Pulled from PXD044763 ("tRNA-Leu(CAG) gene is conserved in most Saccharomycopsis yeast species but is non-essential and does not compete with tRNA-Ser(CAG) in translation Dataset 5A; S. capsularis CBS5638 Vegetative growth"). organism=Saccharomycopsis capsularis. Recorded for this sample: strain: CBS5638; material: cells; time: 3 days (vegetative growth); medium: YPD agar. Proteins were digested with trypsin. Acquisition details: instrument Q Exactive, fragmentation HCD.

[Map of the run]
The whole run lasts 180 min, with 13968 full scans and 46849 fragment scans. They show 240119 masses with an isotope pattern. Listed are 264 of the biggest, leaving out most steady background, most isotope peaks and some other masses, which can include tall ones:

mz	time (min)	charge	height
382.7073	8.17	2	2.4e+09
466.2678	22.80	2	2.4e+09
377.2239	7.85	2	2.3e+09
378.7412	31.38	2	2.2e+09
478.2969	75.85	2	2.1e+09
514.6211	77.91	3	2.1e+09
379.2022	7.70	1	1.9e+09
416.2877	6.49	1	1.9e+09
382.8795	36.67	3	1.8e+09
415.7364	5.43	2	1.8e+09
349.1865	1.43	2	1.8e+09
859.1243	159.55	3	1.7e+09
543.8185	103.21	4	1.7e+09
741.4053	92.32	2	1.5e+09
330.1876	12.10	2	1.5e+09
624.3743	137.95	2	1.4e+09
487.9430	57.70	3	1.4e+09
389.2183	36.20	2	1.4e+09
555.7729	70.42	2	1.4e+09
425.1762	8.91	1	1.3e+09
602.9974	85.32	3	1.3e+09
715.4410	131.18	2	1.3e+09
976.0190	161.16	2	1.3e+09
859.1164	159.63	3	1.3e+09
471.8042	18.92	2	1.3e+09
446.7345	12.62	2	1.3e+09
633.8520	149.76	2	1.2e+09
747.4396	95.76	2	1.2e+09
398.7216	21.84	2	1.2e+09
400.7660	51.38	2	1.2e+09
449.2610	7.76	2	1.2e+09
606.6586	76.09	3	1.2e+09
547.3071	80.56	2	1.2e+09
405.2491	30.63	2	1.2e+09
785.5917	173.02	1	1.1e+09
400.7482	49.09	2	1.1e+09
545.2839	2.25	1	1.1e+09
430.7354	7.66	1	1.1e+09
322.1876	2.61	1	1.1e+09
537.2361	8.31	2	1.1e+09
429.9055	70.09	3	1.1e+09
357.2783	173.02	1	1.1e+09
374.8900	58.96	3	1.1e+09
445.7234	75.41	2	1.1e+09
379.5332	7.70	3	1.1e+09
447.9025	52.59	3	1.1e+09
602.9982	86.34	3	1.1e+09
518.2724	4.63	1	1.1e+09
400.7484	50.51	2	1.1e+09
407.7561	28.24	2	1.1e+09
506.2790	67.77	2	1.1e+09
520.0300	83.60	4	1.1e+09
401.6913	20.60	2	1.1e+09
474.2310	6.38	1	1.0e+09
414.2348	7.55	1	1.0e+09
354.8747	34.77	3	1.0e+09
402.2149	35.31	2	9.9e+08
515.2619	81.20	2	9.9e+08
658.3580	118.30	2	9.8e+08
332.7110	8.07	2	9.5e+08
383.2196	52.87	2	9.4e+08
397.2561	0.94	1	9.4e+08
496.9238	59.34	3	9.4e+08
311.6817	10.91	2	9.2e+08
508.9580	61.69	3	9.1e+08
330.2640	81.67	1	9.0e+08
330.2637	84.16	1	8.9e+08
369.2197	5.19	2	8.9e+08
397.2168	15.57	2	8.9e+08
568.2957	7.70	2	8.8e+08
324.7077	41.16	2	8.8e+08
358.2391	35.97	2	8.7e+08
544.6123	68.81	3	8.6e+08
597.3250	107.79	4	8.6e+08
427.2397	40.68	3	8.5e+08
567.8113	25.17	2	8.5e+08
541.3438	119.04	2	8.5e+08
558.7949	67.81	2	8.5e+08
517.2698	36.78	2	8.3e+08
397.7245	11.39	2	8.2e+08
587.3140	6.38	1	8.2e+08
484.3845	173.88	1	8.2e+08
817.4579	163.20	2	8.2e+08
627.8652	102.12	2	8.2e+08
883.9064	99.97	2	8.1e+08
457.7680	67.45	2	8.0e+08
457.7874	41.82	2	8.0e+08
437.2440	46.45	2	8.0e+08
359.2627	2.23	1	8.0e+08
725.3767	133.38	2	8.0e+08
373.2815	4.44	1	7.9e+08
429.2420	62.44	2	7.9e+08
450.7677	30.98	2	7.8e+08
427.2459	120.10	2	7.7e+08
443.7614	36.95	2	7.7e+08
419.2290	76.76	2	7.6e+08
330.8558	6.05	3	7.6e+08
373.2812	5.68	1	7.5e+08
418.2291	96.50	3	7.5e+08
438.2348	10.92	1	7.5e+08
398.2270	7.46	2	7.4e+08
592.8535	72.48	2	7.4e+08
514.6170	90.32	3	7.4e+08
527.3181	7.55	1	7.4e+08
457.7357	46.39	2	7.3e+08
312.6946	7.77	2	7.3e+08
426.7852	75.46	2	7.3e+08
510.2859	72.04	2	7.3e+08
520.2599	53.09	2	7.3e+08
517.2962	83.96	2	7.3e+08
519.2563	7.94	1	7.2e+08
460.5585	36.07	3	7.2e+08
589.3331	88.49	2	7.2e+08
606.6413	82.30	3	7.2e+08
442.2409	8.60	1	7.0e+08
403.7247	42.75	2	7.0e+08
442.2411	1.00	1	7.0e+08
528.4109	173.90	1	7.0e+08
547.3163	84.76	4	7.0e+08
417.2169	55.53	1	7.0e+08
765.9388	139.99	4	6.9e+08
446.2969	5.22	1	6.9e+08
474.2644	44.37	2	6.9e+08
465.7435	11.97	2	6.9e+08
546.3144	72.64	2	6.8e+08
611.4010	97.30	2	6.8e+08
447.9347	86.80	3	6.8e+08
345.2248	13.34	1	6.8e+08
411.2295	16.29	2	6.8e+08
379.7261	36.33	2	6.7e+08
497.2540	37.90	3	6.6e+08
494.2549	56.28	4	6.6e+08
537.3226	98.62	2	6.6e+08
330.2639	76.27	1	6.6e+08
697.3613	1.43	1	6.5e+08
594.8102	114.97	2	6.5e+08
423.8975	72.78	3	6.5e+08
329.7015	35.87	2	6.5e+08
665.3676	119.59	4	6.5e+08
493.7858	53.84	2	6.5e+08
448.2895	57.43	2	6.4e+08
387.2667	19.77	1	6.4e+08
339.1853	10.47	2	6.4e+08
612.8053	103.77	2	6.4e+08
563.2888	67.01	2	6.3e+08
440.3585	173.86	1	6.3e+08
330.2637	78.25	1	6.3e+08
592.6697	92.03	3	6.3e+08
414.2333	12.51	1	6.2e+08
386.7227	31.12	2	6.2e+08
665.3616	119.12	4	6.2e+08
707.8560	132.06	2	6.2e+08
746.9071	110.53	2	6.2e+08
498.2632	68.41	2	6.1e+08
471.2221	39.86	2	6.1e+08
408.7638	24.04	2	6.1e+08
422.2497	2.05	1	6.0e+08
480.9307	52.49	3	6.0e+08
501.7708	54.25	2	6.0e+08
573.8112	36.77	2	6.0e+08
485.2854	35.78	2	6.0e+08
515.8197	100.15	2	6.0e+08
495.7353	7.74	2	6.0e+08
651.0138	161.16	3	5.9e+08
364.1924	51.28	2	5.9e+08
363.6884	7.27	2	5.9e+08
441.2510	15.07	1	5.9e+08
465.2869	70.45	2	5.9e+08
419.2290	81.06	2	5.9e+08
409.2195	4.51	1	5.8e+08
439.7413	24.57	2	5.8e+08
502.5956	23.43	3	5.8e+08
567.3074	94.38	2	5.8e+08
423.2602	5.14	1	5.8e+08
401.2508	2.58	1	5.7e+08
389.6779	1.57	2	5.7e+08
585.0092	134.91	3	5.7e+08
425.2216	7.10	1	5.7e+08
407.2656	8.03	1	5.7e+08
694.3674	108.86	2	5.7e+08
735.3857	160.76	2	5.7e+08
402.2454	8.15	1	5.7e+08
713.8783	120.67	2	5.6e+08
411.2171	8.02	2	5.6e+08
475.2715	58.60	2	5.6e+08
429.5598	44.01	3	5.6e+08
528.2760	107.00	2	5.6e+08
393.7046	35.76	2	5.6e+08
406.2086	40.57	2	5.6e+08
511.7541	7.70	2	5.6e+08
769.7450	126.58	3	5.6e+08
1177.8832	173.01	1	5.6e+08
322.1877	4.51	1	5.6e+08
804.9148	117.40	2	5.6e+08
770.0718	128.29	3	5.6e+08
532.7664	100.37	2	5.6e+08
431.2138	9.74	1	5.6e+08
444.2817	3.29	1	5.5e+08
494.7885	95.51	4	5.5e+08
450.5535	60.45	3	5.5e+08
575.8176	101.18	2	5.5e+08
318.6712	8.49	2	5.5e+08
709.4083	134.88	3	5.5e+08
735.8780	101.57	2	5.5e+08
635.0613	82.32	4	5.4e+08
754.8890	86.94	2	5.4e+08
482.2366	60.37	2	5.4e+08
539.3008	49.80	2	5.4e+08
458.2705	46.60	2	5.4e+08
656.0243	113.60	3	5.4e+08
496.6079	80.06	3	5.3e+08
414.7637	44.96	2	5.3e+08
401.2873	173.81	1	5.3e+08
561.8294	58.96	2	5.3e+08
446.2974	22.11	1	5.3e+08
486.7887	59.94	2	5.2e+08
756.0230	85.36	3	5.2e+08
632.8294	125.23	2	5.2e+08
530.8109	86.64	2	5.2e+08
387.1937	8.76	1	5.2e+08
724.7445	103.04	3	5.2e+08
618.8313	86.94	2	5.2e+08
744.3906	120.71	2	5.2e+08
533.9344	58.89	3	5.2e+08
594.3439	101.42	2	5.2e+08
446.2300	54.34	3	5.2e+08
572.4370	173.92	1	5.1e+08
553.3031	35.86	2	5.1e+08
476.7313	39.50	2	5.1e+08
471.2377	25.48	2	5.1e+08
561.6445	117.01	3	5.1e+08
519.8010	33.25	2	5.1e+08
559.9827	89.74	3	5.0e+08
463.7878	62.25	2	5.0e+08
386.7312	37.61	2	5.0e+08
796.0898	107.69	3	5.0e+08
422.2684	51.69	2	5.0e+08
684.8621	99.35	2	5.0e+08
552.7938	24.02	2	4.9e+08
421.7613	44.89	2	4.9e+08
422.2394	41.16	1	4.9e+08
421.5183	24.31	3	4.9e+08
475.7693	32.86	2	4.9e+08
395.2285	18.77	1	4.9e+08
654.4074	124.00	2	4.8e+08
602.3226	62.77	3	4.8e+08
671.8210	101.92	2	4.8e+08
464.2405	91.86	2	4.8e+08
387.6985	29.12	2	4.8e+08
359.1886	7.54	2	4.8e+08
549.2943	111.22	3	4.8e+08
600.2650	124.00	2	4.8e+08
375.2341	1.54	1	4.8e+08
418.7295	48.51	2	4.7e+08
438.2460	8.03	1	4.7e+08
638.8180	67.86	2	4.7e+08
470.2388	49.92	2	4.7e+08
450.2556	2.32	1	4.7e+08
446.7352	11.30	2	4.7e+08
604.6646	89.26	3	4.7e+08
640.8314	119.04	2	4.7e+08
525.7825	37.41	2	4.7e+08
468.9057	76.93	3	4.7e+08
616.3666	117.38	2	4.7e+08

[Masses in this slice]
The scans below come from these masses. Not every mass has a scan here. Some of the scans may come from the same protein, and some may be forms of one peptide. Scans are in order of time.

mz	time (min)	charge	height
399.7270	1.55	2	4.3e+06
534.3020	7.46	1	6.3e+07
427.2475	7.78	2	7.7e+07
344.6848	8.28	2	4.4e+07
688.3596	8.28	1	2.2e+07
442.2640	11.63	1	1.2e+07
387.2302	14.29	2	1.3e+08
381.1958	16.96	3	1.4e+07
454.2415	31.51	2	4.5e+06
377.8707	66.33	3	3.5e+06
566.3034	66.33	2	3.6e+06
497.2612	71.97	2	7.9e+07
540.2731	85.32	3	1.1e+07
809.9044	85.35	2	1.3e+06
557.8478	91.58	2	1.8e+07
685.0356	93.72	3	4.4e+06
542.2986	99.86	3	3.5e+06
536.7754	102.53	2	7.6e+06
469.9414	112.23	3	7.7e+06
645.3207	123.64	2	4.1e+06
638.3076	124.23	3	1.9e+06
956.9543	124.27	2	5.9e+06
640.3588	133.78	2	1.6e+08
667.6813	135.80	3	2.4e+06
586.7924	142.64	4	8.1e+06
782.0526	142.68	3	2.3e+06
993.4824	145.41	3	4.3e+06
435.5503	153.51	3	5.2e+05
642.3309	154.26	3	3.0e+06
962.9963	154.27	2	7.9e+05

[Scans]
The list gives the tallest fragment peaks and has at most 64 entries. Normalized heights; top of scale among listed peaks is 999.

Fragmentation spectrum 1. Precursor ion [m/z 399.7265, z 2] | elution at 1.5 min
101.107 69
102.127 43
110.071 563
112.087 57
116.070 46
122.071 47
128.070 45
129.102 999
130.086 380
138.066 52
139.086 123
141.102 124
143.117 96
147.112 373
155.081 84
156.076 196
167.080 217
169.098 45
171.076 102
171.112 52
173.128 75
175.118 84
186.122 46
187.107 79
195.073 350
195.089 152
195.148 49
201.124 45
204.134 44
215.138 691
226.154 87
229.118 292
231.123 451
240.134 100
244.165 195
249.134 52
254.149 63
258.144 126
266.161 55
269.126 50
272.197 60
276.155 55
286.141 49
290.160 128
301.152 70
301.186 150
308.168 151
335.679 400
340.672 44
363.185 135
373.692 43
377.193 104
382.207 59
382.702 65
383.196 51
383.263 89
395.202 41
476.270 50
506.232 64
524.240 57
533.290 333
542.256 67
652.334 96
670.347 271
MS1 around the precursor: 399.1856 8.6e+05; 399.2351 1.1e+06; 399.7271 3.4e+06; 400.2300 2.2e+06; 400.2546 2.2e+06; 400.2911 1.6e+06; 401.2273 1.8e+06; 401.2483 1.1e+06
Best hit: KHGLSEK
P(correct): 99%
Not ruled out: nothing close
From: Uncharacterized protein (DASC09_030020, A0AAV5QMB5, Saccharomycopsis crataegensis)
Fragment ions:
- 147.112: y(1)
- 276.155: y(2)
- 363.185: y(3)
- 476.270: y(4)
- 533.290: y(5)
- 670.347: y(6)
- 335.679: y(6)(2+)
- 266.161: b(2)
- 652.334: b(6)
- 129.102: y(1)-H2O
- 130.086: y(1)-NH3
- 258.144: y(2)-H2O
- 249.134: b(2)-NH3
- 101.107: a(1)
- 308.168: int. HGL
- 395.202: int. HGLS
- 110.071: imm. H

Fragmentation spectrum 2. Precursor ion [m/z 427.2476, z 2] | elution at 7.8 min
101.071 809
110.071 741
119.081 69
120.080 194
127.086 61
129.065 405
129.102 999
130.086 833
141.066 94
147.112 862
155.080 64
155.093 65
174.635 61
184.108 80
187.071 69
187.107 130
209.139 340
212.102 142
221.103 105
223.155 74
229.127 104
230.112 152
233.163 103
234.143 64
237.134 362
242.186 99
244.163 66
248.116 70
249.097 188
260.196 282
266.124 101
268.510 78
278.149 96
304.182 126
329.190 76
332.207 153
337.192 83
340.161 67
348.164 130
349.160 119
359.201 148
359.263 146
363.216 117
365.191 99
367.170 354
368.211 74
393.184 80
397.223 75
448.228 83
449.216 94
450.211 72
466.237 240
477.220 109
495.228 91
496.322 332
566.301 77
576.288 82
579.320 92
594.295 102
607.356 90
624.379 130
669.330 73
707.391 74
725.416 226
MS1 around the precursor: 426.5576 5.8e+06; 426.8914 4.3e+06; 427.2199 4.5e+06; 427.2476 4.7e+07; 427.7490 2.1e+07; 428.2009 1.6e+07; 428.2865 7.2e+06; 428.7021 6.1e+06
Best hit: GATQHVLK
P(correct): 99%
Not ruled out: nothing close
From: T-complex protein 1 subunit zeta (DASC09_010120, A0AAV5QG01, Saccharomycopsis crataegensis)
Fragment ions:
- 147.112: y(1)
- 260.196: y(2)
- 359.263: y(3)
- 496.322: y(4)
- 624.379: y(5)
- 363.216: y(6)(2+)
- 129.065: b(2)
- 230.112: b(3)
- 495.228: b(5)
- 248.116: b(5)(2+)
- 594.295: b(6)
- 129.102: y(1)-H2O
- 130.086: y(1)-NH3
- 242.186: y(2)-H2O
- 607.356: y(5)-NH3
- 304.182: y(5)-NH3(2+)
- 212.102: b(3)-H2O
- 340.161: b(4)-H2O
- 477.220: b(5)-H2O
- 576.288: b(6)-H2O
- 101.071: a(2)
- 566.301: a(6)
- 209.139: int. HV-CO
- 237.134: int. HV
- 266.124: int. QH
- 349.160: int. TQH-H2O
- 365.191: int. QHV
- 367.170: int. TQH
- 466.237: int. TQHV
- 110.071: imm. H

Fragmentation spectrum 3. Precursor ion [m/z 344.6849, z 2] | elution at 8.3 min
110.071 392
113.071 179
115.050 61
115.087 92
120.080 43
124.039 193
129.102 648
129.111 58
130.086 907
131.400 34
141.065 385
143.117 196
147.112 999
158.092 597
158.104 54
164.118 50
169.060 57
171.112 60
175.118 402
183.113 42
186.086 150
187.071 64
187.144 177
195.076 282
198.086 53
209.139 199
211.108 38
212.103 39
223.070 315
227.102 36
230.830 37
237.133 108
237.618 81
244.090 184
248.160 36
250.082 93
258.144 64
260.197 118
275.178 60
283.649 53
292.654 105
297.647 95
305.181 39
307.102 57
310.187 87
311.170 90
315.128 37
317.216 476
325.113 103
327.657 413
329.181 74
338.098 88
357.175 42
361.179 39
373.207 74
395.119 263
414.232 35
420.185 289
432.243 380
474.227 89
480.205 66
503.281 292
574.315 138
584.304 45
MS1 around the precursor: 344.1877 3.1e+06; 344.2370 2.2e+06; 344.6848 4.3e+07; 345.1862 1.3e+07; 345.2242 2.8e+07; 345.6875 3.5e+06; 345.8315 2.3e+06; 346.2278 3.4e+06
Best hit: NAADGLK
P(correct): 99%
Not ruled out: nothing close
From: Small ribosomal subunit protein eS1 (RPS1, A0AAV5QIK4, Saccharomycopsis crataegensis)
Fragment ions:
- 147.112: y(1)
- 260.197: y(2)
- 317.216: y(3)
- 432.243: y(4)
- 503.281: y(5)
- 574.315: y(6)
- 186.086: b(2)
- 129.102: y(1)-H2O
- 130.086: y(1)-NH3
- 414.232: y(4)-H2O
- 169.060: b(2)-NH3
- 158.092: a(2)
- 244.090: int. ADG
- 315.128: int. AADG
- 357.175: int. ADGL

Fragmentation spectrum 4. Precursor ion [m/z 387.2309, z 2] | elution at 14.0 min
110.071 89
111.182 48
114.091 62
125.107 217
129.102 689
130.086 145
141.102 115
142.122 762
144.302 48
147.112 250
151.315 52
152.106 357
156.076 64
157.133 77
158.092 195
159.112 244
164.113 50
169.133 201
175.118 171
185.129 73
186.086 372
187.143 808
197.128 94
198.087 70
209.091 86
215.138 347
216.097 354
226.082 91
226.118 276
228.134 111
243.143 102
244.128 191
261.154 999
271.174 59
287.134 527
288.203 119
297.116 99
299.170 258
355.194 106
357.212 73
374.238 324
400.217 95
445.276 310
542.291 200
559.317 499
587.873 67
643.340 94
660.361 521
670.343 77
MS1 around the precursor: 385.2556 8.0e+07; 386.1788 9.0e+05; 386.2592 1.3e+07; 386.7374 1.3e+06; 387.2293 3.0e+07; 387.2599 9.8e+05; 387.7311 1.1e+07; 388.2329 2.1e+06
Best hit: LTNALNK
P(correct): 99%
Not ruled out: nothing close
From: Threonine--tRNA ligase, cytoplasmic (DASC09_049320, A0AAV5QSP4, Saccharomycopsis crataegensis)
Fragment ions:
- 147.112: y(1)
- 261.154: y(2)
- 374.238: y(3)
- 445.276: y(4)
- 559.317: y(5)
- 660.361: y(6)
- 215.138: b(2)
- 400.217: b(4)
- 129.102: y(1)-H2O
- 130.086: y(1)-NH3
- 243.143: y(2)-H2O
- 244.128: y(2)-NH3
- 357.212: y(3)-NH3
- 542.291: y(5)-NH3
- 643.340: y(6)-NH3
- 197.128: b(2)-H2O
- 187.143: a(2)
- 157.133: int. AL-CO
- 158.092: int. NA-CO
- 185.129: int. AL
- 186.086: int. NA
- 198.087: int. TN-H2O
- 216.097: int. TN
- 228.134: int. LN
- 287.134: int. TNA
- 299.170: int. NAL

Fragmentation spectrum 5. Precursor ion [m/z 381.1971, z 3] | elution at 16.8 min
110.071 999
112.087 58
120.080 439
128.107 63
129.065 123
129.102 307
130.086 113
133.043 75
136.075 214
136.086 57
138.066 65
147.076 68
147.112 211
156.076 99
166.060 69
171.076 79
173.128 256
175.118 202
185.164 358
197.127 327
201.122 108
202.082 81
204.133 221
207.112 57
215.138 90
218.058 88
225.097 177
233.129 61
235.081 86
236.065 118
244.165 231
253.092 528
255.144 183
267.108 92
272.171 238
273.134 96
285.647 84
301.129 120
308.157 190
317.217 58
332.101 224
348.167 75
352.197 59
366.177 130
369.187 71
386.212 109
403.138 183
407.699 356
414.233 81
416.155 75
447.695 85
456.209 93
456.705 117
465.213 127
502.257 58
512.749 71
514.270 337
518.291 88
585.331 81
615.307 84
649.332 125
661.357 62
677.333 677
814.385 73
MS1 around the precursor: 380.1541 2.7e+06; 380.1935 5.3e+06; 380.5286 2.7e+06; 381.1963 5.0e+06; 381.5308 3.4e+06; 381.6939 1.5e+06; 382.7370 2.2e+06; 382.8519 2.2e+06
Best hit: VIDHYQNPR
P(correct): 99%
Not ruled out: nothing close
From: Iron-sulfur cluster assembly protein (DASC09_026050, A0AAV5QL73, Saccharomycopsis crataegensis)
Fragment ions:
- 175.118: y(1)
- 272.171: y(2)
- 386.212: y(3)
- 514.270: y(4)
- 677.333: y(5)
- 814.385: y(6)
- 407.699: y(6)(2+)
- 465.213: y(7)(2+)
- 233.129: b(4)(2+)
- 255.144: y(2)-NH3
- 369.187: y(3)-NH3
- 456.209: y(7)-H2O(2+)
- 512.749: y(8)-H2O(2+)
- 185.164: a(2)
- 225.097: int. DH-CO
- 253.092: int. DH
- 273.134: int. HY-CO
- 301.129: int. HY
- 366.177: int. IDH
- 416.155: int. DHY
- 110.071: imm. H
- 112.087: imm. R-NH3
- 136.075: imm. Y

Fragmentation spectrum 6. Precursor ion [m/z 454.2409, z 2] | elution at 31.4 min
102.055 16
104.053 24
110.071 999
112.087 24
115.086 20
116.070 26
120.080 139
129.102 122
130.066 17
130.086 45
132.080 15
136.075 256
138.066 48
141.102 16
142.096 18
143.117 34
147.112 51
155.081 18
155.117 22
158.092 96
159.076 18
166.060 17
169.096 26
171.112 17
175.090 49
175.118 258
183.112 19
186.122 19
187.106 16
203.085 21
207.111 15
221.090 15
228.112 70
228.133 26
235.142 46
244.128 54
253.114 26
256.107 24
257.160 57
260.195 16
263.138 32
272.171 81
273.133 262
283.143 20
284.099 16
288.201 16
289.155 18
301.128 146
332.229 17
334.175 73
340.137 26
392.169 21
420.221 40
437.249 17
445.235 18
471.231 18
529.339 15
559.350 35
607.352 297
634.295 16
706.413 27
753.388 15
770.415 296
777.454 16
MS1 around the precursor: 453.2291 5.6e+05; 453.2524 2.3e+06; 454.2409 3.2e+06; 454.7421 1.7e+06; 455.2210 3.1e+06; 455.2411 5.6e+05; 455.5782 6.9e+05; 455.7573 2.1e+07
Best hit: HYGIYVR
P(correct): 98%
Not ruled out: nothing close
From: Alpha-1,6-mannosyltransferase (DASC09_045210, A0AAV5QR27, Saccharomycopsis crataegensis)
Fragment ions:
- 175.118: y(1)
- 437.249: y(3)
- 607.352: y(5)
- 770.415: y(6)
- 301.128: b(2)
- 471.231: b(4)
- 634.295: b(5)
- 158.092: y(1)-NH3
- 257.160: y(2)-NH3
- 420.221: y(3)-NH3
- 753.388: y(6)-NH3
- 340.137: b(3)-H2O
- 273.133: a(2)
- 445.235: precursor-H2O(2+)
- 143.117: int. GI-CO
- 171.112: int. GI
- 221.090: int. YG
- 235.142: int. YV-CO
- 263.138: int. YV
- 334.175: int. YGI
- 110.071: imm. H
- 112.087: imm. R-NH3
- 136.075: imm. Y

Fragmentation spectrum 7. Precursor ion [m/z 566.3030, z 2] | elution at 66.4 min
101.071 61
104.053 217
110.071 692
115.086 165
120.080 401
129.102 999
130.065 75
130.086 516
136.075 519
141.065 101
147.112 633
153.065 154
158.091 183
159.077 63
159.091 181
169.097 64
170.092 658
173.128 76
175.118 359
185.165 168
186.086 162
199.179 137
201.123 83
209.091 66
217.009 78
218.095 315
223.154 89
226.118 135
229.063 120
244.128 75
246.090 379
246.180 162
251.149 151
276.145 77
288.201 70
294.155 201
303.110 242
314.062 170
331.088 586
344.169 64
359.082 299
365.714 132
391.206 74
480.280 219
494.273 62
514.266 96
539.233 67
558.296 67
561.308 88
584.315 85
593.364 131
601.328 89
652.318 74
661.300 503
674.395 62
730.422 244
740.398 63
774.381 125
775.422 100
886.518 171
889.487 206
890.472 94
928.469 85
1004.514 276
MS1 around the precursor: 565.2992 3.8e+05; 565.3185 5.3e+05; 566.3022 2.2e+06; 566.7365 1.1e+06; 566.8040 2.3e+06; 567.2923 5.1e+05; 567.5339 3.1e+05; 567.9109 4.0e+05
Best hit: NMGVHISFVK
P(correct): 99%
Not ruled out: nothing close
From: ADP-ribosylation factor GTPase-activating protein (DASC09_037940, A0AAV5QP69, Saccharomycopsis crataegensis)
Fragment ions:
- 147.112: y(1)
- 246.180: y(2)
- 480.280: y(4)
- 593.364: y(5)
- 730.422: y(6)
- 365.714: y(6)(2+)
- 886.518: y(8)
- 246.090: b(2)
- 303.110: b(3)
- 539.233: b(5)
- 652.318: b(6)
- 129.102: y(1)-H2O
- 130.086: y(1)-NH3
- 229.063: b(2)-NH3
- 218.095: a(2)
- 294.155: int. GVH
- 104.053: imm. M
- 110.071: imm. H
- 120.080: imm. F

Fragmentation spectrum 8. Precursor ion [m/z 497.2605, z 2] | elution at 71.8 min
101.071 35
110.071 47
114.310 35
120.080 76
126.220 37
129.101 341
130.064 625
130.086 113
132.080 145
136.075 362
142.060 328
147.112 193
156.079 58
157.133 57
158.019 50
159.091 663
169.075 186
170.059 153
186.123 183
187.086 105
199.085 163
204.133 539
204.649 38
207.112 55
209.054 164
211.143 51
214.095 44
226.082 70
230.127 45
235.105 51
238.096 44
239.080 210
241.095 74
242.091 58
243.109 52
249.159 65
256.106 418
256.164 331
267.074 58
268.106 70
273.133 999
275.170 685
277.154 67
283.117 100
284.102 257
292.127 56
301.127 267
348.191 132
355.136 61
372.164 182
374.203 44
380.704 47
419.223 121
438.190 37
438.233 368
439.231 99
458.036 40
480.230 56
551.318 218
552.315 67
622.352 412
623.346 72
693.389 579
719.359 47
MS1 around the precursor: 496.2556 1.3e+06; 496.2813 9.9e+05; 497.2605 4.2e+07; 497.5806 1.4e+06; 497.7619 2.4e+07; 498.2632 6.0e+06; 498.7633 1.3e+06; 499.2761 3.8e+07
Best hit: NWAAIYAGK
P(correct): 99%
Not ruled out: nothing close
From: Phenylalanine--tRNA ligase beta subunit (DASC09_018650, A0AAV5QHX1, Saccharomycopsis crataegensis)
Fragment ions:
- 147.112: y(1)
- 204.133: y(2)
- 275.170: y(3)
- 438.233: y(4)
- 551.318: y(5)
- 622.352: y(6)
- 693.389: y(7)
- 301.127: b(2)
- 372.164: b(3)
- 129.101: y(1)-H2O
- 130.086: y(1)-NH3
- 186.123: y(2)-H2O
- 283.117: b(2)-H2O
- 284.102: b(2)-NH3
- 355.136: b(3)-NH3
- 273.133: a(2)
- 207.112: int. YA-CO
- 235.105: int. YA
- 249.159: int. IY-CO
- 256.164: int. AAI
- 277.154: int. IY
- 292.127: int. YAG
- 348.191: int. AIY
- 136.075: imm. Y
- 159.091: imm. W

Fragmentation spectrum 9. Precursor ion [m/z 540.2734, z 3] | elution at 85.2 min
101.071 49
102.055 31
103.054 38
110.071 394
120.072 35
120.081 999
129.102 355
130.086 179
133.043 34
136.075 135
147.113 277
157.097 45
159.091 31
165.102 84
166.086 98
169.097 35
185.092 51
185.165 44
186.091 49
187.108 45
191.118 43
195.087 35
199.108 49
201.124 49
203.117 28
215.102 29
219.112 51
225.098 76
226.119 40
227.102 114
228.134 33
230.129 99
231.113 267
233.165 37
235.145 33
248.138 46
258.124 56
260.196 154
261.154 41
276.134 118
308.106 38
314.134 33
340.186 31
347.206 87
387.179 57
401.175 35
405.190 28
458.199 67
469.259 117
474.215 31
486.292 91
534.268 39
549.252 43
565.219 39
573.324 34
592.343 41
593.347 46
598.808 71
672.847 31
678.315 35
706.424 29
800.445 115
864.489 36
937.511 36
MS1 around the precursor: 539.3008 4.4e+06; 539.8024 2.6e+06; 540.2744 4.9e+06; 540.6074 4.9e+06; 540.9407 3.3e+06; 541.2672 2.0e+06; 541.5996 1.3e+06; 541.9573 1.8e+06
Best hit: QFFC[Carbamidomethyl]VHGGLSPELK
P(correct): 99%
Not ruled out: nothing close
From: Serine/threonine-protein phosphatase (DASC09_019270, A0AAV5QIH4, Saccharomycopsis crataegensis)
Fragment ions:
- 147.113: y(1)
- 260.196: y(2)
- 486.292: y(4)
- 573.324: y(5)
- 800.445: y(8)
- 937.511: y(9)
- 469.259: y(9)(2+)
- 598.808: y(11)(2+)
- 276.134: b(2)
- 129.102: y(1)-H2O
- 130.086: y(1)-NH3
- 258.124: b(2)-H2O
- 405.190: b(3)-H2O
- 565.219: b(4)-H2O
- 401.175: b(6)-H2O(2+)
- 458.199: b(8)-H2O(2+)
- 101.071: a(1)
- 248.138: a(2)
- 534.268: precursor-H2O(3+)
- 157.097: int. SP-CO
- 185.092: int. SP
- 195.087: int. HG
- 199.108: int. PE-CO
- 201.124: int. LS
- 227.102: int. PE
- 228.134: int. GGL
- 308.106: int. FC[Carbamidomethyl]
- 314.134: int. SPE
- 340.186: int. PEL
- 102.055: imm. E
- 110.071: imm. H
- 120.081: imm. F
- 133.043: imm. C(cam)

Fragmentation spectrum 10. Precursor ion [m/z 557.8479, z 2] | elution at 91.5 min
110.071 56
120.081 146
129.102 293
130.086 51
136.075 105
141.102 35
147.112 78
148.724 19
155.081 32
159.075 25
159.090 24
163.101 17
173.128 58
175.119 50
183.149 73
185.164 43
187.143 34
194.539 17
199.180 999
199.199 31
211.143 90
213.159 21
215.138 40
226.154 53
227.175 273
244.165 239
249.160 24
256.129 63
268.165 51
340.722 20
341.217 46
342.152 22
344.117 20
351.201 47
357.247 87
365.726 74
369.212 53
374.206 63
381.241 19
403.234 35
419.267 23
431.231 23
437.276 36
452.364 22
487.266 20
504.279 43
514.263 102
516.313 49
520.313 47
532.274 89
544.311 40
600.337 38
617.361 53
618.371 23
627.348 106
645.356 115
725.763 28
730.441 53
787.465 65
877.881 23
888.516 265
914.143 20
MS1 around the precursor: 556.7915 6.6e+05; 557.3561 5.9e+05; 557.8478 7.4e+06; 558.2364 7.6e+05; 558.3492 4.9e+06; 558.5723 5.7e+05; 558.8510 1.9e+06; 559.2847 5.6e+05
Best hit: IITGPLYLPK
P(correct): 95%
Not ruled out: nothing close
From: Endonuclease (DASC09_031080, A0AAV5QLX7, Saccharomycopsis crataegensis)
Fragment ions:
- 147.112: y(1)
- 244.165: y(2)
- 357.247: y(3)
- 520.313: y(4)
- 730.441: y(6)
- 365.726: y(6)(2+)
- 787.465: y(7)
- 888.516: y(8)
- 227.175: b(2)
- 129.102: y(1)-H2O
- 130.086: y(1)-NH3
- 226.154: y(2)-H2O
- 199.180: a(2)
- 155.081: int. GP
- 159.075: int. TG
- 183.149: int. PL-CO
- 187.143: int. IT-CO
- 211.143: int. PL
- 215.138: int. IT
- 256.129: int. TGP
- 268.165: int. GPL
- 369.212: int. ITGP
- 374.206: int. PLY
- 136.075: imm. Y

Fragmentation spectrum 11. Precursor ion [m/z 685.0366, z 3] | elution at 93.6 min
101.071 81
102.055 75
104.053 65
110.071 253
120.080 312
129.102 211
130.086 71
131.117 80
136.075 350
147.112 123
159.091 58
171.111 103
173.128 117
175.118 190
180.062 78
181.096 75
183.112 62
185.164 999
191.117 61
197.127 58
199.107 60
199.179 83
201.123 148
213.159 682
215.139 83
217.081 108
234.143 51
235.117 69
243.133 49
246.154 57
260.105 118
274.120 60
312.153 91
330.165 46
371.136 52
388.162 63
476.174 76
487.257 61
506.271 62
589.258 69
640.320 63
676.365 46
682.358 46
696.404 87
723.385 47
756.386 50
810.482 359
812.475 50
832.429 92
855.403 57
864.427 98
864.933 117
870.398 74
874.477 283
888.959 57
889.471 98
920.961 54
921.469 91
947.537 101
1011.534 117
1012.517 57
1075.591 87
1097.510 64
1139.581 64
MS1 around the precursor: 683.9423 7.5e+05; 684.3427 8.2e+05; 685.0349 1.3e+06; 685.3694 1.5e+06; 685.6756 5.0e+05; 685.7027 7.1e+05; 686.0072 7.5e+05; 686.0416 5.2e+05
Best hit: VLLSEMQIQHPTAVM[Oxidation]IAR
P(correct): 99%
Not ruled out: nothing close
From: T-complex protein 1 subunit zeta (DASC09_010120, A0AAV5QG01, Saccharomycopsis crataegensis)
Fragment ions:
- 175.118: y(1)
- 246.154: y(2)
- 506.271: y(4)
- 676.365: y(6)
- 874.477: y(8)
- 1011.534: y(9)
- 1139.581: y(10)
- 756.386: y(13)(2+)
- 864.427: y(15)(2+)
- 920.961: y(16)(2+)
- 213.159: b(2)
- 810.482: y(8)-CH4SO
- 947.537: y(9)-CH4SO
- 1075.591: y(10)-CH4SO
- 682.358: y(12)-NH3(2+)
- 832.429: y(15)-CH4SO(2+)
- 185.164: a(2)
- 312.153: int. LSE-H2O
- 330.165: int. LSE
- 476.174: int. SEMQ
- 101.071: imm. Q
- 102.055: imm. E
- 104.053: imm. M
- 110.071: imm. H
- 864.933: y(15)(2+) iso1
- 921.469: y(16)(2+) iso1

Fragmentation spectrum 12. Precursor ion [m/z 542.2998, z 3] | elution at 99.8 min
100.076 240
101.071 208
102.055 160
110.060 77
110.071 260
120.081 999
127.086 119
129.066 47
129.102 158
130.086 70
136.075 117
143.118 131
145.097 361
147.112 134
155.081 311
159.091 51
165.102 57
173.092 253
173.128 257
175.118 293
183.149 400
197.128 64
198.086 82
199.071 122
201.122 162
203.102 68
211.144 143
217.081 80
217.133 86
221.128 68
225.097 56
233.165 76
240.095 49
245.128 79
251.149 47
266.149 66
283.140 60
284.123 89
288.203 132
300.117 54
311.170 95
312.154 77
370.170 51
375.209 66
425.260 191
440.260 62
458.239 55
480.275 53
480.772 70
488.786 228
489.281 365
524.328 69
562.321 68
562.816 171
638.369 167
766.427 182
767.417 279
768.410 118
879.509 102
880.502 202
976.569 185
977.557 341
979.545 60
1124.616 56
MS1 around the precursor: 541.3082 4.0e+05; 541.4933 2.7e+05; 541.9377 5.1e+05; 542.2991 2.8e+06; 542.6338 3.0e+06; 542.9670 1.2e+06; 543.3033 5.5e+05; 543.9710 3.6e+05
Best hit: ATQSIFPLQ[Deamidated]NVHIR
P(correct): 45%
Not ruled out: ATQSIFPLQNVHIR as its M+1 isotope (prob. 40%)
From: Small ribosomal subunit protein eS1 (RPS1, A0AAV5QIK4, Saccharomycopsis crataegensis)
Fragment ions (first sequence):
- 175.118: y(1)
- 288.203: y(2)
- 425.260: y(3)
- 524.328: y(4)
- 638.369: y(5)
- 767.417: y(6)
- 880.502: y(7)
- 977.557: y(8)
- 489.281: y(8)(2+)
- 1124.616: y(9)
- 562.816: y(9)(2+)
- 173.092: b(2)
- 480.772: y(8)-NH3(2+)
- 768.410: y(13)-H2O(2+)
- 155.081: b(2)-H2O
- 283.140: b(3)-H2O
- 284.123: b(3)-NH3
- 370.170: b(4)-H2O
- 145.097: a(2)
- 173.128: int. SI-CO
- 183.149: int. PL-CO
- 201.122: int. SI
- 211.144: int. PL
- 217.133: int. FP-CO
- 245.128: int. FP
- 251.149: int. HI
- 101.071: imm. Q
- 110.071: imm. H
- 120.081: imm. F

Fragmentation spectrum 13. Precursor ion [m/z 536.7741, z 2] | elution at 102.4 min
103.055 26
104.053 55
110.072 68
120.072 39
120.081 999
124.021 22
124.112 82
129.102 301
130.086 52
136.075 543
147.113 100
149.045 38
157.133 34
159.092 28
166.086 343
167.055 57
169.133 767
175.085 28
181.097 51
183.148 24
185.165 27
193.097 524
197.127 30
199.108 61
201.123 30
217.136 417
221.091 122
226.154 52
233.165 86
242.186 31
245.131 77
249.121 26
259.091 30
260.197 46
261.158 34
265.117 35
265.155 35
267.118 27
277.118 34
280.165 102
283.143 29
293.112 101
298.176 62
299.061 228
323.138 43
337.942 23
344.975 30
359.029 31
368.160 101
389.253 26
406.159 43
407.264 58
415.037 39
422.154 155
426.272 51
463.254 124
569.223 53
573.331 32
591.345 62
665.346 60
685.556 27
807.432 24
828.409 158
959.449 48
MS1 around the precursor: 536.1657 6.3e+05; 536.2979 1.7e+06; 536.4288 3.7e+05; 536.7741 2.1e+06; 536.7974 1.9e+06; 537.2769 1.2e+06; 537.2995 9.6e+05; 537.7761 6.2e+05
Best hit: LMYEEFLK
P(correct): 90%
Not ruled out: nothing close
From: cAMP-dependent protein kinase regulatory subunit (DASC09_017980, A0AAV5QI04, Saccharomycopsis crataegensis)
Fragment ions:
- 147.113: y(1)
- 260.197: y(2)
- 407.264: y(3)
- 665.346: y(5)
- 828.409: y(6)
- 959.449: y(7)
- 245.131: b(2)
- 129.102: y(1)-H2O
- 130.086: y(1)-NH3
- 242.186: y(2)-H2O
- 389.253: y(3)-H2O
- 217.136: a(2)
- 406.159: int. EEF
- 422.154: int. YEE
- 569.223: int. YEEF
- 104.053: imm. M
- 120.081: imm. F
- 136.075: imm. Y

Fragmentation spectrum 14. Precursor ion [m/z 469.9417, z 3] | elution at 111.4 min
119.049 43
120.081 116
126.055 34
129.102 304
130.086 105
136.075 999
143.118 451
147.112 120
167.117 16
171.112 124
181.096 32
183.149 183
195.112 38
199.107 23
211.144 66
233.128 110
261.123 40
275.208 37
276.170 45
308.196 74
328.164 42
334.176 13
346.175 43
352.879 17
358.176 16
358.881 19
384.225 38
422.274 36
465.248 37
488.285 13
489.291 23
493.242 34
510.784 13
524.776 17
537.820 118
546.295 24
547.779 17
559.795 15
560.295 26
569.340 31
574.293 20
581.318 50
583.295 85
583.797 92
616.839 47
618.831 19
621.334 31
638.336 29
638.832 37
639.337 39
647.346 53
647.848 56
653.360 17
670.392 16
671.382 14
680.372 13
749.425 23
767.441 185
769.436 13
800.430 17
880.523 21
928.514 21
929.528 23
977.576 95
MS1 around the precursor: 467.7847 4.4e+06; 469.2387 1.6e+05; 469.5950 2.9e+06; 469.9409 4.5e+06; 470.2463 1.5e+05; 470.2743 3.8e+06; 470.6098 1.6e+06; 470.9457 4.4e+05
Best hit: GLYPPIPTFFKK
P(correct): 99%
Not ruled out: nothing close
From: Aldolase (DASC09_009870, A0AAV5QGD9, Saccharomycopsis crataegensis)
Fragment ions:
- 147.112: y(1)
- 275.208: y(2)
- 422.274: y(3)
- 569.340: y(4)
- 670.392: y(5)
- 767.441: y(6)
- 384.225: y(6)(2+)
- 880.523: y(7)
- 977.576: y(8)
- 489.291: y(8)(2+)
- 537.820: y(9)(2+)
- 358.881: y(9)(3+)
- 171.112: b(2)
- 334.176: b(3)
- 129.102: y(1)-H2O
- 130.086: y(1)-NH3
- 653.360: y(5)-NH3
- 749.425: y(6)-H2O
- 143.118: a(2)
- 167.117: int. PP-CO
- 181.096: int. PT-H2O
- 183.149: int. PI-CO
- 195.112: int. PP
- 199.107: int. PT
- 211.144: int. PI
- 233.128: int. YP-CO
- 261.123: int. YP
- 276.170: int. FK
- 308.196: int. PPI
- 328.164: int. PTF-H2O
- 346.175: int. PTF
- 358.176: int. YPP
- 493.242: int. PTFF
- 621.334: int. PTFFK
- 120.081: imm. F
- 136.075: imm. Y

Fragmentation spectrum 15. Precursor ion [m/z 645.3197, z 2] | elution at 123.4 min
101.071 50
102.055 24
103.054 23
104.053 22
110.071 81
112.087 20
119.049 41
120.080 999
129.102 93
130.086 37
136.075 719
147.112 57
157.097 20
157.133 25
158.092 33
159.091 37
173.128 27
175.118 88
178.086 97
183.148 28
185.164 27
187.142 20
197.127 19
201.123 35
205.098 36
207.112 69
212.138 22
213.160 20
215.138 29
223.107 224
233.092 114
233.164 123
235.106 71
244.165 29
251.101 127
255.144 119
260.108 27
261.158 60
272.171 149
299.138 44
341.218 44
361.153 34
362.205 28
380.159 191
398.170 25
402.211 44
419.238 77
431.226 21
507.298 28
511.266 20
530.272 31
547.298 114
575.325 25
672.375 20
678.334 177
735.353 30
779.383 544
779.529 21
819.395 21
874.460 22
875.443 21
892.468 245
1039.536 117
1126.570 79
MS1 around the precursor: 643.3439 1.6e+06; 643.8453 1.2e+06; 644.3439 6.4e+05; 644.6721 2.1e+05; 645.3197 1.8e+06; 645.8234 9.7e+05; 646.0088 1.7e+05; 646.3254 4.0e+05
Best hit: YSFLTMQFPR
P(correct): 99%
Not ruled out: nothing close
From: FACT complex subunit POB3 (DASC09_032720, A0AAV5QN35, Saccharomycopsis crataegensis)
Fragment ions:
- 175.118: y(1)
- 272.171: y(2)
- 419.238: y(3)
- 547.298: y(4)
- 678.334: y(5)
- 779.383: y(6)
- 892.468: y(7)
- 1039.536: y(8)
- 1126.570: y(9)
- 251.101: b(2)
- 398.170: b(3)
- 158.092: y(1)-NH3
- 255.144: y(2)-NH3
- 402.211: y(3)-NH3
- 530.272: y(4)-NH3
- 874.460: y(7)-H2O
- 875.443: y(7)-NH3
- 511.266: y(8)-H2O(2+)
- 233.092: b(2)-H2O
- 380.159: b(3)-H2O
- 223.107: a(2)
- 187.142: int. LT-CO
- 197.127: int. LT-H2O
- 207.112: int. SF-CO
- 215.138: int. LT
- 233.164: int. FL-CO
- 235.106: int. SF
- 260.108: int. MQ
- 261.158: int. FL
- 361.153: int. TMQ
- 362.205: int. FLT
- 101.071: imm. Q
- 104.053: imm. M
- 112.087: imm. R-NH3
- 120.080: imm. F
- 136.075: imm. Y

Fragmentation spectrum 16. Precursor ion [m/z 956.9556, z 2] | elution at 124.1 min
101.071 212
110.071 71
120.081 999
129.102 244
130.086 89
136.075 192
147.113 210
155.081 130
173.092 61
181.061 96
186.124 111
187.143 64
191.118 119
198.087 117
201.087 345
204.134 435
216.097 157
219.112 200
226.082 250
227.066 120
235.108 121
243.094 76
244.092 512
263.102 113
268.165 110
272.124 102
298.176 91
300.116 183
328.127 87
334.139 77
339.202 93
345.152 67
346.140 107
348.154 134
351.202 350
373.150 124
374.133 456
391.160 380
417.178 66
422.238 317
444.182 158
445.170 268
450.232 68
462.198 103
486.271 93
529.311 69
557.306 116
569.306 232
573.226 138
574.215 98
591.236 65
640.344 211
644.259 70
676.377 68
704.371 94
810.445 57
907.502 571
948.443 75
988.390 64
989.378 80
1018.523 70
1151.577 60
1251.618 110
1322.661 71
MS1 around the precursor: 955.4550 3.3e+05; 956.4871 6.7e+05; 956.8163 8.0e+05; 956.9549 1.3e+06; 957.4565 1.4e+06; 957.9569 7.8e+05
Best hit: QDFAEATNEPGLAFAFGK
P(correct): 99%
Not ruled out: nothing close
From: Aspartate protease (DASC09_044640, A0AAV5QRR2, Saccharomycopsis crataegensis)
Fragment ions:
- 147.113: y(1)
- 204.134: y(2)
- 351.202: y(3)
- 422.238: y(4)
- 569.306: y(5)
- 640.344: y(6)
- 810.445: y(8)
- 907.502: y(9)
- 1322.661: y(13)
- 244.092: b(2)
- 391.160: b(3)
- 462.198: b(4)
- 591.236: b(5)
- 129.102: y(1)-H2O
- 130.086: y(1)-NH3
- 186.124: y(2)-H2O
- 1018.523: y(10)-H2O
- 226.082: b(2)-H2O
- 227.066: b(2)-NH3
- 373.150: b(3)-H2O
- 374.133: b(3)-NH3
- 444.182: b(4)-H2O
- 445.170: b(4)-NH3
- 573.226: b(5)-H2O
- 574.215: b(5)-NH3
- 644.259: b(6)-H2O
- 988.390: b(9)-H2O
- 989.378: b(9)-NH3
- 101.071: a(1)
- 216.097: a(2)
- 948.443: precursor-NH3(2+)
- 155.081: int. PG
- 173.092: int. AT
- 191.118: int. FA-CO
- 201.087: int. AE
- 219.112: int. FA
- 235.108: int. DF-CO
- 263.102: int. DF
- 268.165: int. PGL
- 272.124: int. AEA
- 334.139: int. DFA
- 339.202: int. PGLA
- 348.154: int. FAE
- 486.271: int. PGLAF
- 557.306: int. PGLAFA
- 120.081: imm. F

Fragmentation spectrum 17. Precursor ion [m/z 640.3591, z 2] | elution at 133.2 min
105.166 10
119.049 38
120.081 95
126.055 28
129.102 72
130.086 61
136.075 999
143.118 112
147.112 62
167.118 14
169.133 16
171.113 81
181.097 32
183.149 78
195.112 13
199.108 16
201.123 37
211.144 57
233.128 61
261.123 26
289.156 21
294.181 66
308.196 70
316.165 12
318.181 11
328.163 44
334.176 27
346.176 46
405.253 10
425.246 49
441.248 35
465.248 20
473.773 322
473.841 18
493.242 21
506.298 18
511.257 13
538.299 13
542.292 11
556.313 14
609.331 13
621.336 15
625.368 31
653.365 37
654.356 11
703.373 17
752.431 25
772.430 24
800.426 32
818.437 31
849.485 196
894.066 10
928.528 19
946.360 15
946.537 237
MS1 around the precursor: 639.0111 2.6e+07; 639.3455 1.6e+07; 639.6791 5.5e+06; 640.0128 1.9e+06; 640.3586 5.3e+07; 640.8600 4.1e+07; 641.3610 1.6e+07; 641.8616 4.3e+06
Against scan 14, the neutral mass is about 128.10 Da lighter. Recurring here: scan 14's b(2), b(3) and y(1). Shifted by that mass: scan 14's y(3) to 294.181 (y(2) here), y(4) to 441.248 (y(3) here), y(5) to 542.292 (y(4) here), y(7) to 752.431 (y(6) here), y(8) to 849.485 (y(7) here).
Best hit: GLYPPIPTFFK
P(correct): 99%
Not ruled out: nothing close
From: Aldolase (DASC09_009870, A0AAV5QGD9, Saccharomycopsis crataegensis)
Fragment ions:
- 147.112: y(1)
- 294.181: y(2)
- 441.248: y(3)
- 542.292: y(4)
- 752.431: y(6)
- 849.485: y(7)
- 425.246: y(7)(2+)
- 946.537: y(8)
- 473.773: y(8)(2+)
- 171.113: b(2)
- 334.176: b(3)
- 129.102: y(1)-H2O
- 130.086: y(1)-NH3
- 621.336: y(5)-H2O
- 928.528: y(8)-H2O
- 316.165: b(3)-H2O
- 143.118: a(2)
- 167.118: int. PP-CO
- 181.097: int. PT-H2O
- 183.149: int. PI-CO
- 195.112: int. PP
- 199.108: int. PT
- 211.144: int. PI
- 233.128: int. YP-CO
- 261.123: int. YP
- 308.196: int. PPI
- 328.163: int. PTF-H2O
- 346.176: int. PTF
- 493.242: int. PTFF
- 506.298: int. PPIPT
- 556.313: int. PIPTF
- 653.365: int. PPIPTF
- 120.081: imm. F
- 136.075: imm. Y

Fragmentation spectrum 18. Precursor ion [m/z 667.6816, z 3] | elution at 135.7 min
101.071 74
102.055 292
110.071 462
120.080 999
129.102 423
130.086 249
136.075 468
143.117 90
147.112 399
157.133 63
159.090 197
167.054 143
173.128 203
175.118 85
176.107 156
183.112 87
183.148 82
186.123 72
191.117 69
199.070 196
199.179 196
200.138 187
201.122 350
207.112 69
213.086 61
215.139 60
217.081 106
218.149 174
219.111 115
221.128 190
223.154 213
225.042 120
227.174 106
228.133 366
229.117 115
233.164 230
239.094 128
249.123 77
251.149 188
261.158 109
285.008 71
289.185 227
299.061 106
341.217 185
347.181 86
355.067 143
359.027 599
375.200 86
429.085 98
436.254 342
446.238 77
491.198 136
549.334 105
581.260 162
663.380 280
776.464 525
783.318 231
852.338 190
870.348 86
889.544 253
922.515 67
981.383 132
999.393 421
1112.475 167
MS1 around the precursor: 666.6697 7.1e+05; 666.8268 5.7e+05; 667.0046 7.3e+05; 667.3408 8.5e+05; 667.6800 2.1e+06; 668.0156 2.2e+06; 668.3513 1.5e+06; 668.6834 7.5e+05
Best hit: HINTDSDSELLLNIFAAK
P(correct): 99%
Not ruled out: nothing close
From: Amidophosphoribosyltransferase (DASC09_045760, A0AAV5QRS5, Saccharomycopsis crataegensis)
Fragment ions:
- 147.112: y(1)
- 218.149: y(2)
- 289.185: y(3)
- 436.254: y(4)
- 549.334: y(5)
- 663.380: y(6)
- 776.464: y(7)
- 889.544: y(8)
- 251.149: b(2)
- 581.260: b(5)
- 783.318: b(7)
- 870.348: b(8)
- 999.393: b(9)
- 1112.475: b(10)
- 129.102: y(1)-H2O
- 130.086: y(1)-NH3
- 200.138: y(2)-H2O
- 201.122: y(2)-NH3
- 347.181: b(3)-H2O
- 852.338: b(8)-H2O
- 981.383: b(9)-H2O
- 491.198: b(9)-H2O(2+)
- 223.154: a(2)
- 191.117: int. FA-CO
- 199.070: int. TD-H2O
- 199.179: int. LL-CO
- 217.081: int. TD
- 219.111: int. FA
- 227.174: int. LL
- 228.133: int. IN
- 233.164: int. IF-CO
- 261.158: int. IF
- 341.217: int. LLN
- 375.200: int. NIF
- 446.238: int. NIFA
- 102.055: imm. E
- 110.071: imm. H
- 120.080: imm. F

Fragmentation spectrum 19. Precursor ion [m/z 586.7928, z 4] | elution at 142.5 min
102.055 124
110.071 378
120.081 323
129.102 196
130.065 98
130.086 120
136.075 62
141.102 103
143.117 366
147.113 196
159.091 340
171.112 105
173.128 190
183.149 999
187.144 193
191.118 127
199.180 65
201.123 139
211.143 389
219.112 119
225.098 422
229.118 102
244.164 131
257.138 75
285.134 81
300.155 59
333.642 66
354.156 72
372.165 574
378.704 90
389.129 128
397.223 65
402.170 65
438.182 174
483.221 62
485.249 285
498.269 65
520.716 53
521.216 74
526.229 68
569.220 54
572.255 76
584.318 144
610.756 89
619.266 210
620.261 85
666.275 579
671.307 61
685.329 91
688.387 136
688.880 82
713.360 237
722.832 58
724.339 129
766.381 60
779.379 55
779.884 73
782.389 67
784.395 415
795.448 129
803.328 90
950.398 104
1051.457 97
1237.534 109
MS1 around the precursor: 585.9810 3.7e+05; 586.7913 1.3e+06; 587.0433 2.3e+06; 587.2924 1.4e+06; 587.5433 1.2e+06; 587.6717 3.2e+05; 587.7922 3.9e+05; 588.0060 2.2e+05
Best hit: SHFIVEALPIWTFHPMC[Carbamidomethyl]MK
P(correct): 99%
Not ruled out: nothing close
From: Methylsterol monooxygenase (DASC09_033290, A0AAV5QMX2, Saccharomycopsis crataegensis)
Fragment ions:
- 147.113: y(1)
- 438.182: y(3)
- 569.220: y(4)
- 666.275: y(5)
- 333.642: y(5)(2+)
- 803.328: y(6)
- 402.170: y(6)(2+)
- 950.398: y(7)
- 1051.457: y(8)
- 526.229: y(8)(2+)
- 1237.534: y(9)
- 619.266: y(9)(2+)
- 724.339: y(11)(2+)
- 483.221: y(11)(3+)
- 225.098: b(2)
- 372.165: b(3)
- 485.249: b(4)
- 584.318: b(5)
- 713.360: b(6)
- 784.395: b(7)
- 129.102: y(1)-H2O
- 130.086: y(1)-NH3
- 610.756: y(9)-NH3(2+)
- 354.156: b(3)-H2O
- 766.381: b(7)-H2O
- 183.149: int. LP-CO
- 201.123: int. VE-CO
- 211.143: int. LP
- 229.118: int. VE
- 257.138: int. HF-CO
- 285.134: int. HF
- 300.155: int. VEA
- 389.129: int. PMC[Carbamidomethyl]
- 397.223: int. PIW
- 498.269: int. PIWT
- 102.055: imm. E
- 110.071: imm. H
- 120.081: imm. F
- 159.091: imm. W

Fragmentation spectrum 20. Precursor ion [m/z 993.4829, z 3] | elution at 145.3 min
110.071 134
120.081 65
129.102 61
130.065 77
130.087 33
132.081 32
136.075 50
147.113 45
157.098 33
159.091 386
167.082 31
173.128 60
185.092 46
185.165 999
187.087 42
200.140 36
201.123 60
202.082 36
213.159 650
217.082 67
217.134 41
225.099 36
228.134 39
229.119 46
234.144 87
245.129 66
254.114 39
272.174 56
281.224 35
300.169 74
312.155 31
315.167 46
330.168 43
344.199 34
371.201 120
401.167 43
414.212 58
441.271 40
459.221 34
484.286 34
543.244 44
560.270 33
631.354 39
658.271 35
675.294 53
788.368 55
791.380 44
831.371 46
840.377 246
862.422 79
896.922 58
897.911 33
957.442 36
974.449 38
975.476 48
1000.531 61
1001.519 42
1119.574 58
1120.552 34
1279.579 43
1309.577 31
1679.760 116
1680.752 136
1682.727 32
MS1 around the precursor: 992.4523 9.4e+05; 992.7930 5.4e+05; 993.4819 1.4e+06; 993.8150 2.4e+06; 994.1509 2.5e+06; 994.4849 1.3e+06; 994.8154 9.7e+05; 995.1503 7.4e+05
Best hit: VILDTGSSNLWVPSSEC[Carbamidomethyl]GSLAC[Carbamidomethyl]FLHTK
P(correct): 50%
Not ruled out: nothing close
From: Aspartate protease (DASC09_044640, A0AAV5QRR2, Saccharomycopsis crataegensis), if the peptide is right
Fragment ions:
- 147.113: y(1)
- 896.922: y(16)(2+)
- 213.159: b(2)
- 441.271: b(4)
- 1000.531: b(10)
- 129.102: y(1)-H2O
- 130.087: y(1)-NH3
- 185.165: a(2)
- 157.098: int. PS-CO
- 167.082: int. PS-H2O
- 173.128: int. SL-CO
- 185.092: int. PS
- 200.140: int. NL-CO
- 201.123: int. SL
- 202.082: int. SN
- 217.082: int. DT
- 228.134: int. NL
- 229.119: int. LD
- 272.174: int. LW-CO
- 300.169: int. LW
- 312.155: int. LDT-H2O
- 315.167: int. SNL
- 330.168: int. LDT
- 401.167: int. PSSE
- 414.212: int. NLW
- 110.071: imm. H
- 120.081: imm. F
- 159.091: imm. W

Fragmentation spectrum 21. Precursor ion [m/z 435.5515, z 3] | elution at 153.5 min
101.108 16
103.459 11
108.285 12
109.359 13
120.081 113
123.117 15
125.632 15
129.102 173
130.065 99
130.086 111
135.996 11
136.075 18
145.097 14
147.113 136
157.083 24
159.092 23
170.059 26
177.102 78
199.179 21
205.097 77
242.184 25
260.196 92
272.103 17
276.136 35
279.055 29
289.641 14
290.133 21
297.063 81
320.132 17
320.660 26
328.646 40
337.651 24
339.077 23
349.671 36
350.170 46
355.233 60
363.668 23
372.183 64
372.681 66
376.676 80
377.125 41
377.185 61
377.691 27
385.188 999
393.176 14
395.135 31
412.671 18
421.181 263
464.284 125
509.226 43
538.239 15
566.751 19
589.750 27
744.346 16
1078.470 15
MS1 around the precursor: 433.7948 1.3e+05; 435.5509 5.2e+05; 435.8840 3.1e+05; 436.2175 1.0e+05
Best hit: unknown

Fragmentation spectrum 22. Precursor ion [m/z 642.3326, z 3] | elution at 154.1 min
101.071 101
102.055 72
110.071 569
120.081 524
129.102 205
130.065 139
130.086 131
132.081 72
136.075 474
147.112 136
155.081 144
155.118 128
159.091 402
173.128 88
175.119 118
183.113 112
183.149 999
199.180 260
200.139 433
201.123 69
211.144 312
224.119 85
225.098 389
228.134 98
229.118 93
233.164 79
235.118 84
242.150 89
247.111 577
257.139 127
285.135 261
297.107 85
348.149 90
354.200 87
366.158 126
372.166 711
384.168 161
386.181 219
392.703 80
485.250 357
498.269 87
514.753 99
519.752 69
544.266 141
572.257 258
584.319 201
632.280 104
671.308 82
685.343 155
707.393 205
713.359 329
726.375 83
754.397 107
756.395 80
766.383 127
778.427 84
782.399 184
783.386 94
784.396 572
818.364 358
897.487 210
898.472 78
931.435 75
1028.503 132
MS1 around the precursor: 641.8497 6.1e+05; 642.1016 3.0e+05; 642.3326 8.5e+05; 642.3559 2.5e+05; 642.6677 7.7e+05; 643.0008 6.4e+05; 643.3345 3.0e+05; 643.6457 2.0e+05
Against scan 19, the neutral mass is about 419.17 Da lighter. The peaks in common include that scan's b(2), b(3), b(4), b(5), b(6) and b(7). Moved by the same mass, divided by the ion's charge: scan 19's y(5) to 247.111 (y(2) here), y(6) to 384.168 (y(3) here), y(8) to 632.280 (y(5) here), y(9) to 818.364 (y(6) here), y(11)(2+) to 514.753 (y(8)(2+) here).
Best hit: SHFIVEALPIWTFHPM
P(correct): 99%
Not ruled out: nothing close
From: Methylsterol monooxygenase (DASC09_033290, A0AAV5QMX2, Saccharomycopsis crataegensis)
Fragment ions:
- 247.111: y(2)
- 384.168: y(3)
- 632.280: y(5)
- 818.364: y(6)
- 1028.503: y(8)
- 514.753: y(8)(2+)
- 225.098: b(2)
- 372.166: b(3)
- 485.250: b(4)
- 584.319: b(5)
- 713.359: b(6)
- 784.396: b(7)
- 392.703: b(7)(2+)
- 897.487: b(8)
- 366.158: y(3)-H2O
- 766.383: b(7)-H2O
- 183.149: int. LP-CO
- 201.123: int. VE-CO
- 211.144: int. LP
- 229.118: int. VE
- 235.118: int. HP
- 257.139: int. HF-CO
- 285.135: int. HF
- 386.181: int. TFH
- 498.269: int. PIWT
- 572.257: int. WTFH
- 782.399: int. PIWTFH
- 102.055: imm. E
- 110.071: imm. H
- 120.081: imm. F
- 159.091: imm. W

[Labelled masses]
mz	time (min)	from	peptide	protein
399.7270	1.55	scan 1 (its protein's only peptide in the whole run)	KHGLSEK	Uncharacterized protein (A0AAV5QMB5) (rests on one peptide)
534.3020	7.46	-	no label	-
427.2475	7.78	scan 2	GATQHVLK	T-complex protein 1 subunit zeta (A0AAV5QG01)
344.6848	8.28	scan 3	NAADGLK	RPS1
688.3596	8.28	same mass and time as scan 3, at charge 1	NAADGLK	RPS1
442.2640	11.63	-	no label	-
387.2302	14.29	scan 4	LTNALNK	Threonine--tRNA ligase, cytoplasmic (A0AAV5QSP4)
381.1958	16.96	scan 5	VIDHYQNPR	Iron-sulfur cluster assembly protein (A0AAV5QL73)
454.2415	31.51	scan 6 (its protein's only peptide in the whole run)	HYGIYVR	Alpha-1,6-mannosyltransferase (A0AAV5QR27) (rests on one peptide)
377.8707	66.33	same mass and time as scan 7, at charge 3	NMGVHISFVK	ADP-ribosylation factor GTPase-activating protein (A0AAV5QP69)
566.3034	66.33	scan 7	NMGVHISFVK	ADP-ribosylation factor GTPase-activating protein (A0AAV5QP69)
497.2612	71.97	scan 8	NWAAIYAGK	Phenylalanine--tRNA ligase beta subunit (A0AAV5QHX1)
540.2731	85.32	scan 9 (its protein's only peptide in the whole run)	QFFC[Carbamidomethyl]VHGGLSPELK	Serine/threonine-protein phosphatase (A0AAV5QIH4) (rests on one peptide)
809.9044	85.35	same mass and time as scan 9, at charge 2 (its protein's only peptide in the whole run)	QFFC[Carbamidomethyl]VHGGLSPELK	Serine/threonine-protein phosphatase (A0AAV5QIH4) (rests on one peptide)
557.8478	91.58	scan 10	IITGPLYLPK	Endonuclease (A0AAV5QLX7)
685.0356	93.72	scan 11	VLLSEMQIQHPTAVM[Oxidation]IAR	T-complex protein 1 subunit zeta (A0AAV5QG01)
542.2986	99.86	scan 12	ATQSIFPLQ[Deamidated]NVHIR (uncertain)	RPS1
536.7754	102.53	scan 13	LMYEEFLK	cAMP-dependent protein kinase regulatory subunit (A0AAV5QI04)
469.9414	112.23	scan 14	GLYPPIPTFFKK	Aldolase (A0AAV5QGD9)
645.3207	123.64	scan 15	YSFLTMQFPR	FACT complex subunit POB3 (A0AAV5QN35)
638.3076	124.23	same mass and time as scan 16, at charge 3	QDFAEATNEPGLAFAFGK	Aspartate protease (A0AAV5QRR2)
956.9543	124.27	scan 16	QDFAEATNEPGLAFAFGK	Aspartate protease (A0AAV5QRR2)
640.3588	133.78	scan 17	GLYPPIPTFFK	Aldolase (A0AAV5QGD9)
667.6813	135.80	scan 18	HINTDSDSELLLNIFAAK	Amidophosphoribosyltransferase (A0AAV5QRS5)
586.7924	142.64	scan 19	SHFIVEALPIWTFHPMC[Carbamidomethyl]MK	Methylsterol monooxygenase (A0AAV5QMX2)
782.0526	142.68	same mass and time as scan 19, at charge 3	SHFIVEALPIWTFHPMC[Carbamidomethyl]MK	Methylsterol monooxygenase (A0AAV5QMX2)
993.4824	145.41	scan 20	VILDTGSSNLWVPSSEC[Carbamidomethyl]GSLAC[Carbamidomethyl]FLHTK (uncertain)	Aspartate protease (A0AAV5QRR2), if the peptide is right
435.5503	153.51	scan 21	no label	-
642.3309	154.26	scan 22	SHFIVEALPIWTFHPM	Methylsterol monooxygenase (A0AAV5QMX2)
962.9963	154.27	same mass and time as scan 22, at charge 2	SHFIVEALPIWTFHPM	Methylsterol monooxygenase (A0AAV5QMX2)

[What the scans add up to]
- Scans 2 and 11: 2 peptides of T-complex protein 1 subunit zeta (DASC09_010120, A0AAV5QG01, Saccharomycopsis crataegensis). These scans cover residues 62-79 and 384-391 of its 545 residues.
- Scans 3 and 12: 2 peptides of Small ribosomal subunit protein eS1 (RPS1, A0AAV5QIK4, Saccharomycopsis crataegensis). These scans cover residues 56-62 and 200-213 of its 255 residues.
- Scans 14 and 17: 2 peptides of Aldolase (DASC09_009870, A0AAV5QGD9, Saccharomycopsis crataegensis). These scans cover residues 8-19 of its 309 residues.
- Scans 19 and 22: 2 peptides of Methylsterol monooxygenase (DASC09_033290, A0AAV5QMX2, Saccharomycopsis crataegensis). These scans cover residues 122-140 of its 321 residues.